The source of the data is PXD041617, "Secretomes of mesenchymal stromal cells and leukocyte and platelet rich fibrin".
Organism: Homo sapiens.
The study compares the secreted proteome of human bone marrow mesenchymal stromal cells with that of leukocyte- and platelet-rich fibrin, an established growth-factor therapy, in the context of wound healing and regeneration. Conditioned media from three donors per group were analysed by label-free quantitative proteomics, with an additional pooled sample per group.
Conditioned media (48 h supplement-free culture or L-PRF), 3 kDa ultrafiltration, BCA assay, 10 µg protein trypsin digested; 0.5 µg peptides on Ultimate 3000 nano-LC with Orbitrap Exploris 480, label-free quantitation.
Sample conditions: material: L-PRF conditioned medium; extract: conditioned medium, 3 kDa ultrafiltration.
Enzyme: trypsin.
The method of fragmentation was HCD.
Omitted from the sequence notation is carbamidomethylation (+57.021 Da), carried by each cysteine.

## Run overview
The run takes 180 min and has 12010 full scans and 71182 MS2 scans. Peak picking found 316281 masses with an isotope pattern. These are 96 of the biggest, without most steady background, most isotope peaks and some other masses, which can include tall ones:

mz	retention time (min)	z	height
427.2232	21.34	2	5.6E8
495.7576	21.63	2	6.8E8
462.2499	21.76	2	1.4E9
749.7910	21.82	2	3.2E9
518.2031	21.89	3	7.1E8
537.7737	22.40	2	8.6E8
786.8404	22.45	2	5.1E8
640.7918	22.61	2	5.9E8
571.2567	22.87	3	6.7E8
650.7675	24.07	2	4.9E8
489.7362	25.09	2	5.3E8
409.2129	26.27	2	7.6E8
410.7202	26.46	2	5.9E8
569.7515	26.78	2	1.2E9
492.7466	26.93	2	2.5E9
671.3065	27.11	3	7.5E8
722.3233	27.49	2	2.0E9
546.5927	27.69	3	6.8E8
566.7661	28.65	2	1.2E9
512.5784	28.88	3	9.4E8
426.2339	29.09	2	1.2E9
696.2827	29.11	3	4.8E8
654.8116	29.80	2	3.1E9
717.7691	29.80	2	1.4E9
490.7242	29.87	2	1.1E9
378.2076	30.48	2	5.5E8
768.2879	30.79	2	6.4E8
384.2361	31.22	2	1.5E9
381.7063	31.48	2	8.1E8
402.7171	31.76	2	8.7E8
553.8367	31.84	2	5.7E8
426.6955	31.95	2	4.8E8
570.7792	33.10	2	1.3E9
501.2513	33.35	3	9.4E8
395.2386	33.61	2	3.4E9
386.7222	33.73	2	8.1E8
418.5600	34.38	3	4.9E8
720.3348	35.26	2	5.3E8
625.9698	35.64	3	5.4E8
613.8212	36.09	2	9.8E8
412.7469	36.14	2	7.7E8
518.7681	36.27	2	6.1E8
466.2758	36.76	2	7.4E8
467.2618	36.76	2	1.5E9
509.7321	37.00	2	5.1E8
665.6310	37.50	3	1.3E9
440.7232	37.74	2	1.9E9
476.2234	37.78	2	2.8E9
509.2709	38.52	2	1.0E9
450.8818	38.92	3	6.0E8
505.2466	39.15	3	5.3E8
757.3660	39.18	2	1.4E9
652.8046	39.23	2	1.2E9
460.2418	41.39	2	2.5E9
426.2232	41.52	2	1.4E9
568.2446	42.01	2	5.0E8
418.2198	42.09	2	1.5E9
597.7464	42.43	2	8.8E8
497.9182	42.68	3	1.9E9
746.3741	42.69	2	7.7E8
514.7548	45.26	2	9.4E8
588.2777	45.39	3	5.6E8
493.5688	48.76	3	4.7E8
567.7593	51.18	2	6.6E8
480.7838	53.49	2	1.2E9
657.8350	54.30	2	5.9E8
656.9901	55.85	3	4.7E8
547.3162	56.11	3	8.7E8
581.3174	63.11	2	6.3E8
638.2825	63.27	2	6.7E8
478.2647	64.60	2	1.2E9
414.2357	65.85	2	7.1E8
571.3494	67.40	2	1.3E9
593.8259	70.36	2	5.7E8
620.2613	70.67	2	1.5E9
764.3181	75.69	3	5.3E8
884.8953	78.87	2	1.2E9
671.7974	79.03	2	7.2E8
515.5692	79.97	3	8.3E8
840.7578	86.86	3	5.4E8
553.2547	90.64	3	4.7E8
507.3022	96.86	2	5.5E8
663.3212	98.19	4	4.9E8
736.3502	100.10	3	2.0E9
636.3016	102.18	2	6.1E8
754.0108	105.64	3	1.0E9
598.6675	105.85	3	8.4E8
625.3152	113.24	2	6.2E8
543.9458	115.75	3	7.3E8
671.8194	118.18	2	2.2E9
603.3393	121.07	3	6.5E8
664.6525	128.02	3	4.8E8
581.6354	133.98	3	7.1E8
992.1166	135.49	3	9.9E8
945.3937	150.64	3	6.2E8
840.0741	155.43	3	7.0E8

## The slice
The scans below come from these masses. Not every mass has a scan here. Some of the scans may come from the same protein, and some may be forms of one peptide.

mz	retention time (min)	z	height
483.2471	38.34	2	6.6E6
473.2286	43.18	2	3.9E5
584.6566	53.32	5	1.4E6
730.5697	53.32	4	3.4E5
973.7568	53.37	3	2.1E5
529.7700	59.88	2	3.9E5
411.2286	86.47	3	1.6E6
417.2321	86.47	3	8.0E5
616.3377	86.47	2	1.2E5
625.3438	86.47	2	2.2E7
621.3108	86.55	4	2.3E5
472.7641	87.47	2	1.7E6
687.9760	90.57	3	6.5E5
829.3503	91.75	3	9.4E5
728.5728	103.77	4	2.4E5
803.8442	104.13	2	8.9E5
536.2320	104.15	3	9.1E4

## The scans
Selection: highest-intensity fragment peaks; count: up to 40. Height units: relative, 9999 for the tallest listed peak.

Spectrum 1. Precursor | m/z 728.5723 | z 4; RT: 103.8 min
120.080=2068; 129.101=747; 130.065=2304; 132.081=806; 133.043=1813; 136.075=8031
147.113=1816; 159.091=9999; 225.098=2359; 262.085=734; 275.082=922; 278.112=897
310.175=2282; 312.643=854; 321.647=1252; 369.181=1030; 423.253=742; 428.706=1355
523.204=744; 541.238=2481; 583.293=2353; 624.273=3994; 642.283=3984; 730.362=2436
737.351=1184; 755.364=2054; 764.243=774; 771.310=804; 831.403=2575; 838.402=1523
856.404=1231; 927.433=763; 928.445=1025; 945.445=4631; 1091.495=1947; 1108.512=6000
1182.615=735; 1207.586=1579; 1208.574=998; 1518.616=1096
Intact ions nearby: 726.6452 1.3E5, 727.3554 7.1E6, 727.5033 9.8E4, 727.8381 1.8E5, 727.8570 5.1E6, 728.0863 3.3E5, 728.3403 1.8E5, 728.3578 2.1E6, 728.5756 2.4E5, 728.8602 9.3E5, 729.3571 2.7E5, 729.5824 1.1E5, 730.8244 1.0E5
Peak annotations: 120.080 (immonium F) | 129.101 (y1-H2O) | 133.043 (immonium C(cam)) | 136.075 (immonium Y) | 147.113 (y1) | 159.091 (immonium W) | 225.098 (b2) | 262.085 (TC internal) | 275.082 (CN internal) | 278.112 (YN internal) | 310.175 (y2) | 312.643 (b6-H2O++) | 321.647 (b6++) | 369.181 (b7-H2O++) | 423.253 (y3) | 428.706 (b8++) | 541.238 (b5) | 583.293 (y4) | 624.273 (b6-H2O) | 642.283 (b6) | 730.362 (y5) | 737.351 (b7-H2O) | 755.364 (b7) | 831.403 (y6) | 838.402 (b8-H2O) | 856.404 (b8) | 927.433 (y7-H2O) | 945.445 (y7) | 1091.495 (y8-NH3) | 1108.512 (y8) | 1207.586 (y9) | 1518.616 (b14)
Candidate peptides:
* SHSTQTLTCNSDGEWVYNTFCIYK (prob. 0.99)
From: C4b-binding protein alpha chain (C4BPA, P04003)

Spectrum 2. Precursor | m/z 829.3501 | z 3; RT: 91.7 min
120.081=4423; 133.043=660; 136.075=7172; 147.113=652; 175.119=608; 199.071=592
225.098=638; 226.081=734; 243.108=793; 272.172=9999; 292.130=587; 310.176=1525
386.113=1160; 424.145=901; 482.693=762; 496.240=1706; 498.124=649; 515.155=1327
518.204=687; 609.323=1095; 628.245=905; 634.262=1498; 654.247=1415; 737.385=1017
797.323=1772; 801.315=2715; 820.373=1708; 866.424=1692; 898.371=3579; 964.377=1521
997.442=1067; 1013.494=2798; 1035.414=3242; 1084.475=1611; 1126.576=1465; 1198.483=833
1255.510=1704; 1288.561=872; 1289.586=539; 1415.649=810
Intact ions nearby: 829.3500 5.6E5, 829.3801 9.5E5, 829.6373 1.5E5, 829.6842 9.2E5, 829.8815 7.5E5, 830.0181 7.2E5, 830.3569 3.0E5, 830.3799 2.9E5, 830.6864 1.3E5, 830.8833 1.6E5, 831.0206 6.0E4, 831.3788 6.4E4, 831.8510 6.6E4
Peak annotations: 120.081 (immonium F) | 133.043 (immonium C(cam)) | 136.075 (immonium Y) | 175.119 (y1) | 225.098 (b2) | 272.172 (y2) | 292.130 (AYG internal) | 482.693 (b8++) | 634.262 (y5) | 654.247 (b6) | 797.323 (y6) | 801.315 (b7) | 898.371 (y7) | 964.377 (b8) | 997.442 (y8) | 1035.414 (b9) | 1084.475 (y9) | 1198.483 (b10) | 1255.510 (b11) | 1288.561 (y11)
Candidate peptides:
* HSGEENFYAYGFSVTYSCDPR (prob. 0.99)
From: C4b-binding protein alpha chain (C4BPA, P04003)
Looks chimeric with: QNCELFEQLGEYK (2+), giving 147.113 (y1) | 243.108 (b2) | 310.176 (y2) | 496.240 (y4) | 609.323 (y5) | 737.385 (y6) | 866.424 (y7) | 1013.494 (y8) | 1126.576 (y9) | 1415.649 (y11)

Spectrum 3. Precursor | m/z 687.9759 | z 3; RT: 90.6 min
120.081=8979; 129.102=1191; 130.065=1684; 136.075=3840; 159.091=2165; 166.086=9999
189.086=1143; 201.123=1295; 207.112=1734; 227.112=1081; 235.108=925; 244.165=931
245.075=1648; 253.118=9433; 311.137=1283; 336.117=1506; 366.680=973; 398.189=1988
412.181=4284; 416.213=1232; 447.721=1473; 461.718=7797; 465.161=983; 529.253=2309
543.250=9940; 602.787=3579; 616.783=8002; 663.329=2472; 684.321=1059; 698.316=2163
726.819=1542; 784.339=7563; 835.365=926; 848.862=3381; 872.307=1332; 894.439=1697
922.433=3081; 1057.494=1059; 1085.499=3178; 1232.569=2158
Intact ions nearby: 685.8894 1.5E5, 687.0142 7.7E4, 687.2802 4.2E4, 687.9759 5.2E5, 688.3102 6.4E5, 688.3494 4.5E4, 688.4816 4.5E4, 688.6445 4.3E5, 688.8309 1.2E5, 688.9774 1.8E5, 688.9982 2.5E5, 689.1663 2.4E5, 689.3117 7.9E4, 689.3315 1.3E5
Peak annotations: 120.081 (immonium F) | 136.075 (immonium Y) | 166.086 (y1) | 201.123 (IS internal) | 227.112 (b2-NH3) | 235.108 (y2-H2O) | 245.075 (DE internal) | 253.118 (y2) | 311.137 (YF internal) | 336.117 (YGD internal) | 412.181 (b7++) | 461.718 (b8++) | 465.161 (YGDE internal) | 543.250 (b9++) | 616.783 (b10++) | 663.329 (b6) | 698.316 (b11++) | 726.819 (b12++) | 784.339 (b13++) | 848.862 (b14++) | 894.439 (a8) | 922.433 (b8) | 1057.494 (a9) | 1085.499 (b9) | 1232.569 (b10)
Candidate peptides:
* SRPANHCVYFYGDEISF (prob. 0.99)
From: C4b-binding protein alpha chain (C4BPA, P04003)

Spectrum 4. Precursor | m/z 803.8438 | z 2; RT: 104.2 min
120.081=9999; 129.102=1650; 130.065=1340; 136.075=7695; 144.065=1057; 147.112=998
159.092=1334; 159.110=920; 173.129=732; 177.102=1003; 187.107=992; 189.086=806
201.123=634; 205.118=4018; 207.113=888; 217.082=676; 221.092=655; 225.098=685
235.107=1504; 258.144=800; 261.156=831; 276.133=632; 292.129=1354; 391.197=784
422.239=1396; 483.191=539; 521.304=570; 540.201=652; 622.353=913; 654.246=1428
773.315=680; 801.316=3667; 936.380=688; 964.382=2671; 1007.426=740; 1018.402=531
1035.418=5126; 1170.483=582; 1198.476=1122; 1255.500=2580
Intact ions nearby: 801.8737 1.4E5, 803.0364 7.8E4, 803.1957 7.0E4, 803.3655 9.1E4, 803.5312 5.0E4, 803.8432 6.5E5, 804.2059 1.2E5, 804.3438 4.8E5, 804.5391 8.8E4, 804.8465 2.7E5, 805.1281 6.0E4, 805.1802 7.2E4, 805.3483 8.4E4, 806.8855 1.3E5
Compared with scan 2, the neutral mass is about 879.36 Da lighter. The peaks in common include scan 2's b2, b6, b7, b8, b9, b10 and b11. Moved by the same mass: scan 2's y9 to 205.118 (y2 here).
Peak annotations: 120.081 (immonium F) | 136.075 (immonium Y) | 187.107 (y2-H2O) | 205.118 (y2) | 207.113 (YA-CO internal) | 221.092 (YG internal) | 225.098 (b2) | 235.107 (YA internal) | 292.129 (AYG internal) | 391.197 (y4-H2O) | 540.201 (b5) | 654.246 (b6) | 773.315 (a7) | 801.316 (b7) | 936.380 (a8) | 964.382 (b8) | 1007.426 (a9) | 1018.402 (b9-NH3) | 1035.418 (b9) | 1170.483 (a10) | 1198.476 (b10) | 1255.500 (b11)
Candidate peptides:
* HSGEENFYAYGFSV (prob. 0.99)
From: C4b-binding protein alpha chain (C4BPA, P04003)

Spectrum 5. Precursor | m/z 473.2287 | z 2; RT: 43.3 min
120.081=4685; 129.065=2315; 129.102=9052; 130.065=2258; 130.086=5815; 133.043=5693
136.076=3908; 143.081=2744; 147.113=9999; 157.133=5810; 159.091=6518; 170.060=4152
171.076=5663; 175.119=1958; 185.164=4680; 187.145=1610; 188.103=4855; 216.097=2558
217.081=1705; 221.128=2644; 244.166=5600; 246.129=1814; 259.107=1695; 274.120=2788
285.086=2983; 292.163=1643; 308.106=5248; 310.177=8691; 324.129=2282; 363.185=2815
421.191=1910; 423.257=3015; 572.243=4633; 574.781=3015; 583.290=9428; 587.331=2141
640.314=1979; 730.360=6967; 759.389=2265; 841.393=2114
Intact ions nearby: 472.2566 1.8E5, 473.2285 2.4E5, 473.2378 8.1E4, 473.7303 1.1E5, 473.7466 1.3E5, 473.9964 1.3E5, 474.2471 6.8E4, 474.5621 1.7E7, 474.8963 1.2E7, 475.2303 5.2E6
Compared with scan 1, the neutral mass is about 1965.82 Da lighter. The peaks in common include that scan's y1, y2, y3, y4 and y5.
Peak annotations: 120.081 (immonium F) | 129.102 (y1-H2O) | 130.086 (y1-NH3) | 133.043 (immonium C(cam)) | 136.076 (immonium Y) | 147.113 (y1) | 188.103 (a2) | 216.097 (b2) | 292.163 (y2-H2O) | 310.177 (y2) | 421.191 (FCI internal) | 423.257 (y3) | 583.290 (y4) | 730.360 (y5)
Candidate peptides:
* NTFCIYK (prob. 0.99)
From: C4b-binding protein alpha chain (C4BPA, P04003)

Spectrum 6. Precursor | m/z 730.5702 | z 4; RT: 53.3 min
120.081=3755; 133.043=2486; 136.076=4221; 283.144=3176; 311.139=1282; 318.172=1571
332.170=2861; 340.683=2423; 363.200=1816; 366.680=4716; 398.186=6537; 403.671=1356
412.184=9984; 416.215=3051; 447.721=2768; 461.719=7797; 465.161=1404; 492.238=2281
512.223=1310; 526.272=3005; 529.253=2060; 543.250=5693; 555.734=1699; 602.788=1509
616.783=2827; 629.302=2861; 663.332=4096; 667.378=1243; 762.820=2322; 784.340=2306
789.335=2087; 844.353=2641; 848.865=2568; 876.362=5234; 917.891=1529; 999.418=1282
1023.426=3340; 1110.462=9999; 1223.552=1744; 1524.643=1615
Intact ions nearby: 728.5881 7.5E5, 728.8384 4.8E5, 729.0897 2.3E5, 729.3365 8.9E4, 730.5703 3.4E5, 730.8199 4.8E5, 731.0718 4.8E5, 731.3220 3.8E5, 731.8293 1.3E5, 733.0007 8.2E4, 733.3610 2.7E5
Compared with scan 3, this peptide measures about 857.35 Da heavier. Shared peaks include that scan's b6, b7++, b8++, b9++, b10++, b13++ and b14++. Moved by the same mass: scan 3's y1 to 1023.426 (y8 here), y2 to 1110.462 (y9 here).
Peak annotations: 120.081 (immonium F) | 133.043 (immonium C(cam)) | 136.076 (immonium Y) | 283.144 (YF-CO internal) | 311.139 (YF internal) | 332.170 (b6++) | 363.200 (y3) | 403.671 (b7-NH3++) | 412.184 (b7++) | 461.719 (b8++) | 465.161 (YGDE internal) | 492.238 (y4) | 512.223 (y8++) | 526.272 (b5) | 543.250 (b9++) | 555.734 (y9++) | 616.783 (b10++) | 629.302 (y5) | 663.332 (b6) | 762.820 (y13++) | 784.340 (b13++) | 789.335 (y6) | 844.353 (y14++) | 848.865 (b14++) | 876.362 (y7) | 917.891 (y15++) | 999.418 (y16++) | 1023.426 (y8) | 1110.462 (y9) | 1223.552 (y10) | 1524.643 (y13)
Candidate peptides:
* SRPANHCVYFYGDEISFSCHETSR (prob. 0.99)
From: C4b-binding protein alpha chain (C4BPA, P04003)

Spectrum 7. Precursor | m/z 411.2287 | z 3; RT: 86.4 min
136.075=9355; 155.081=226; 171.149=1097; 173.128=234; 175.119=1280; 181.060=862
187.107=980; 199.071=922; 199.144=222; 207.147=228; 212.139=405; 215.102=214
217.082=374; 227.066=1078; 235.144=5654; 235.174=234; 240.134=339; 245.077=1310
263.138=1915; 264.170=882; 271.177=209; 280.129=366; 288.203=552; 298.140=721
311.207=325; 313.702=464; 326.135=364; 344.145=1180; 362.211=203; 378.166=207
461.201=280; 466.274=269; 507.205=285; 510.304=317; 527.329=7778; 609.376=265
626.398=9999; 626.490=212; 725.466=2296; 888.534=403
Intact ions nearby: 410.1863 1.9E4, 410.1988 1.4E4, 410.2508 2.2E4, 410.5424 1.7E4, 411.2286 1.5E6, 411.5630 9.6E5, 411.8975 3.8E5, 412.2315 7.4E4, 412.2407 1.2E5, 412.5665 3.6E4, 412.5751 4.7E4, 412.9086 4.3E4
Peak annotations: 136.075 (immonium Y) | 171.149 (VV-CO internal) | 175.119 (y1) | 187.107 (DV-CO internal) | 199.144 (VV internal) | 215.102 (DV internal) | 217.082 (a2) | 227.066 (b2-H2O) | 235.144 (VY-CO internal) | 240.134 (VGT[Dehydrated] internal) | 245.077 (b2) | 263.138 (VY internal) | 264.170 (y5++) | 271.177 (y2-NH3) | 288.203 (y2) | 313.702 (y6++) | 326.135 (b3-H2O) | 344.145 (b3) | 378.166 (DVY internal) | 507.205 (b4) | 510.304 (y5-NH3) | 527.329 (y5) | 609.376 (y6-NH3) | 626.398 (y6) | 725.466 (y7) | 888.534 (y8)
Candidate peptides:
* EDVYVVGT[Dehydrated]VLR (prob. 0.85)
* anything else (prob. 0.15)
From: C4b-binding protein alpha chain (C4BPA, P04003)

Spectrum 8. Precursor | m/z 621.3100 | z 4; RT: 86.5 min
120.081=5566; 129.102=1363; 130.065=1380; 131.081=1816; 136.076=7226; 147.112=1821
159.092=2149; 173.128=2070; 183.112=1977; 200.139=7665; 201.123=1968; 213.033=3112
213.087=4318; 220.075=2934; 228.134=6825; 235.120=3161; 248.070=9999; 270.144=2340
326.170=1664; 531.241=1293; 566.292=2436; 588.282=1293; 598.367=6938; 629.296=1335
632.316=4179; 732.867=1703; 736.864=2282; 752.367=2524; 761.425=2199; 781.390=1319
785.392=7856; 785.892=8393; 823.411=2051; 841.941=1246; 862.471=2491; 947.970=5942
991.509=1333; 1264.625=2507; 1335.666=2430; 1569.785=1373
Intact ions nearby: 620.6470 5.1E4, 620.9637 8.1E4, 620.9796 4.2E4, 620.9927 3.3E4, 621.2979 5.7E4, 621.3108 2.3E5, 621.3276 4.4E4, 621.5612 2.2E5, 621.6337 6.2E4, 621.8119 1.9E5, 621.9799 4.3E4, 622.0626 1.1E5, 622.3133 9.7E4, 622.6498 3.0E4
Peak annotations: 129.102 (y1-H2O) | 136.076 (immonium Y) | 147.112 (y1) | 159.092 (immonium W) | 200.139 (IN-CO internal) | 213.087 (PD internal) | 220.075 (a2) | 228.134 (IN internal) | 235.120 (PH internal) | 248.070 (b2) | 326.170 (LPD internal) | 588.282 (b5) | 598.367 (y5) | 632.316 (y16+++) | 736.864 (y12++) | 761.425 (y6) | 785.392 (y13++) | 785.892 (y13++ M+1) | 841.941 (y14++) | 862.471 (y7) | 947.970 (y16++) | 991.509 (y8) | 1264.625 (y10) | 1335.666 (y11) | 1569.785 (y13)
Candidate peptides:
* SCINLPDIPHASWETYPRPTK (prob. 0.99)
From: C4b-binding protein alpha chain (C4BPA, P04003)

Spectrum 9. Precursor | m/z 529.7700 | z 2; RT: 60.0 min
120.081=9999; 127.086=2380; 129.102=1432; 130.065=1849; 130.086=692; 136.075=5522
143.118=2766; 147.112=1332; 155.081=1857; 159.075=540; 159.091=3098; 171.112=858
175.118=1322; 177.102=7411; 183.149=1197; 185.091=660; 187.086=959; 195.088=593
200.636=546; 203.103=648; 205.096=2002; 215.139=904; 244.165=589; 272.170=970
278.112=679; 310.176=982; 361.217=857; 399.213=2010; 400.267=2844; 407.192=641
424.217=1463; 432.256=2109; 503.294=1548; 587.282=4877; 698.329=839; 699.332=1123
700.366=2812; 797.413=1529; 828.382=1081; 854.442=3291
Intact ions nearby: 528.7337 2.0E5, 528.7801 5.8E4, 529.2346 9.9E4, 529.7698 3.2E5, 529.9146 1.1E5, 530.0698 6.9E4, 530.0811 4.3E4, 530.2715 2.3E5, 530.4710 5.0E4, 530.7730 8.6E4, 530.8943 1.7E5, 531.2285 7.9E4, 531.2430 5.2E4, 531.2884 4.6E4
Peak annotations: 120.081 (immonium F) | 127.086 (GP-CO internal) | 129.102 (y1-H2O) | 130.086 (y1-NH3) | 136.075 (immonium Y) | 147.112 (y1) | 155.081 (GP internal) | 177.102 (a2) | 187.086 (b2-H2O) | 205.096 (b2) | 278.112 (YN internal) | 310.176 (y2) | 399.213 (y6++) | 407.192 (y3-NH3) | 424.217 (y3) | 587.282 (y4) | 700.366 (y5) | 797.413 (y6) | 854.442 (y7)
Candidate peptides:
* GFGPIYNYK (prob. 0.99)
From: C4b-binding protein alpha chain (C4BPA, P04003)

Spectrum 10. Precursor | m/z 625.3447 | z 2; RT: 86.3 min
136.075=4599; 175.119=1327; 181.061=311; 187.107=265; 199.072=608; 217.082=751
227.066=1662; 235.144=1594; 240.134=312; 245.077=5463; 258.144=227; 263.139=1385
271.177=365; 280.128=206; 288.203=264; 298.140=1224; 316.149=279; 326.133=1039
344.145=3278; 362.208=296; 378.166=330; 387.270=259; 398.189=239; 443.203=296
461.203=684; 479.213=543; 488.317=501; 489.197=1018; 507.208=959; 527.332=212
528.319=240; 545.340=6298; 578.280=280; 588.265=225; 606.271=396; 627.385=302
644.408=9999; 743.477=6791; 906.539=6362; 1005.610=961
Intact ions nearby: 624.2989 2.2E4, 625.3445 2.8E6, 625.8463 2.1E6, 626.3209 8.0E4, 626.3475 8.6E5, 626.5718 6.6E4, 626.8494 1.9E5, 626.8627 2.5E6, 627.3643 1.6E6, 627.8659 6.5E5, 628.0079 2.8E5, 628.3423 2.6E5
Compared with scan 7, this peptide measures about 18.01 Da heavier. Shared peaks include scan 7's b2, b3, b4, y1 and y2. Moved by the same mass: scan 7's y5 to 545.340, y6 to 644.408, y7 to 743.477, y8 to 906.539.
Peak annotations: 136.075 (immonium Y) | 175.119 (y1) | 217.082 (a2) | 227.066 (b2-H2O) | 235.144 (VY-CO internal) | 240.134 (VGT-H2O internal) | 245.077 (b2) | 258.144 (VGT internal) | 263.139 (VY internal) | 271.177 (y2-NH3) | 288.203 (y2) | 316.149 (a3) | 326.133 (b3-H2O) | 344.145 (b3) | 362.208 (VYV internal) | 378.166 (DVY internal) | 387.270 (y3) | 479.213 (a4) | 488.317 (y4) | 489.197 (b4-H2O) | 507.208 (b4) | 527.332 (y5-H2O) | 528.319 (y5-NH3) | 545.340 (y5) | 578.280 (a5) | 588.265 (b5-H2O) | 606.271 (b5) | 627.385 (y6-NH3) | 644.408 (y6) | 743.477 (y7) | 906.539 (y8) | 1005.610 (y9)
Candidate peptides:
* EDVYVVGTVLR (prob. 0.99)
From: C4b-binding protein alpha chain (C4BPA, P04003)

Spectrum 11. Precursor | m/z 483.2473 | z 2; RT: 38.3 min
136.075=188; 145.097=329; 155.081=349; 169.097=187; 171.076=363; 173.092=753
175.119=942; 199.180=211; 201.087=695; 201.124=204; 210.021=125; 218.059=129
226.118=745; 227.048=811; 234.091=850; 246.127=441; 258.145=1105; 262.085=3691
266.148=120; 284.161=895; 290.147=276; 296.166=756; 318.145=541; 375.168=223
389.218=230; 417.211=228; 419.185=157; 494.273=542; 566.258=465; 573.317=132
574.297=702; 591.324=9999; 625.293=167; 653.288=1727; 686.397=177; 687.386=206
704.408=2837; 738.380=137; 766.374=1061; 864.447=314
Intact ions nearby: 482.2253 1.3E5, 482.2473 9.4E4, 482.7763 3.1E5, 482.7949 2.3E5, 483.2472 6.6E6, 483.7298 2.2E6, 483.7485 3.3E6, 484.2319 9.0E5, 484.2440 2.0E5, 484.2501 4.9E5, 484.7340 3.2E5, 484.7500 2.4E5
Peak annotations: 136.075 (immonium Y) | 155.081 (PG internal) | 175.119 (y1) | 234.091 (a2) | 262.085 (b2) | 296.166 (y5++) | 318.145 (PGY internal) | 375.168 (b3) | 417.211 (PGYV internal) | 494.273 (y4) | 574.297 (y5-NH3) | 591.324 (y5) | 687.386 (y6-NH3) | 704.408 (y6) | 864.447 (y7)
Candidate peptides:
* TCLPGYVR (prob. 0.99)
From: C4b-binding protein alpha chain (C4BPA, P04003)

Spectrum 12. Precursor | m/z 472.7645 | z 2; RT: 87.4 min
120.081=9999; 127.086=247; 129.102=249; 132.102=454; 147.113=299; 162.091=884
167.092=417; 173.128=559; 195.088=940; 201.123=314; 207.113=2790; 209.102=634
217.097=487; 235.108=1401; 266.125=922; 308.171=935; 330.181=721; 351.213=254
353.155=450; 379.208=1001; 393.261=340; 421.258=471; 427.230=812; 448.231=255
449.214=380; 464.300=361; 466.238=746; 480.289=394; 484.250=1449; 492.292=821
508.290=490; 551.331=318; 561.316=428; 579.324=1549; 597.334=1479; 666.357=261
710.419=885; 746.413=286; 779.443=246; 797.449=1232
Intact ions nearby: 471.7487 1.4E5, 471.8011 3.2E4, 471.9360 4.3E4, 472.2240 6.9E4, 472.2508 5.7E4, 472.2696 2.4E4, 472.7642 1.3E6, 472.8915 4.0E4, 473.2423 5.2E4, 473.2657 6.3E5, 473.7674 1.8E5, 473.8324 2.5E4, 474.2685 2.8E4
Peak annotations: 120.081 (immonium F) | 132.102 (y1) | 167.092 (GH-CO internal) | 195.088 (GH internal) | 201.123 (y2-H2O) | 207.113 (a2) | 209.102 (HA internal) | 217.097 (b2-H2O) | 235.108 (b2) | 266.125 (GHA internal) | 308.171 (LGH internal) | 330.181 (b3-H2O) | 353.155 (GHAS internal) | 379.208 (LGHA internal) | 421.258 (LLGH internal) | 427.230 (y4) | 466.238 (y5-H2O) | 484.250 (y5) | 579.324 (y6-H2O) | 597.334 (y6) | 710.419 (y7) | 779.443 (y8-H2O) | 797.449 (y8)
Candidate peptides:
* FSLLGHASI (prob. 0.99)
From: C4b-binding protein alpha chain (C4BPA, P04003)

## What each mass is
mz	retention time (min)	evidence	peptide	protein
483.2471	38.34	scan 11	TCLPGYVR	C4BPA
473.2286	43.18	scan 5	NTFCIYK	C4BPA
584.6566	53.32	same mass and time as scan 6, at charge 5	SRPANHCVYFYGDEISFSCHETSR	C4BPA
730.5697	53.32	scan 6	SRPANHCVYFYGDEISFSCHETSR	C4BPA
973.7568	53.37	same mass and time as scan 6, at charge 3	SRPANHCVYFYGDEISFSCHETSR	C4BPA
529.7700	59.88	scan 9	GFGPIYNYK	C4BPA
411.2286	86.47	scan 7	EDVYVVGT[Dehydrated]VLR	C4BPA
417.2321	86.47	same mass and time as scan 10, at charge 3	EDVYVVGTVLR	C4BPA
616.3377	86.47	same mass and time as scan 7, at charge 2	EDVYVVGT[Dehydrated]VLR	C4BPA
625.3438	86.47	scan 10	EDVYVVGTVLR	C4BPA
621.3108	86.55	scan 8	SCINLPDIPHASWETYPRPTK	C4BPA
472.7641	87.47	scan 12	FSLLGHASI	C4BPA
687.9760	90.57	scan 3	SRPANHCVYFYGDEISF	C4BPA
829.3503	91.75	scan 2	HSGEENFYAYGFSVTYSCDPR	C4BPA
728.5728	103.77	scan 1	SHSTQTLTCNSDGEWVYNTFCIYK	C4BPA
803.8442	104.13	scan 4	HSGEENFYAYGFSV	C4BPA
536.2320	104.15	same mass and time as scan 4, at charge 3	HSGEENFYAYGFSV	C4BPA

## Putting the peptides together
- Scans 1, 2, 3, 4, 5, 6, 7, 8, 9, 10, 11 and 12: 11 peptides of C4b-binding protein alpha chain (C4BPA, P04003). These scans cover residues 80-111, 186-215, 252-260, 298-329 and 381-404 of its 597 residues.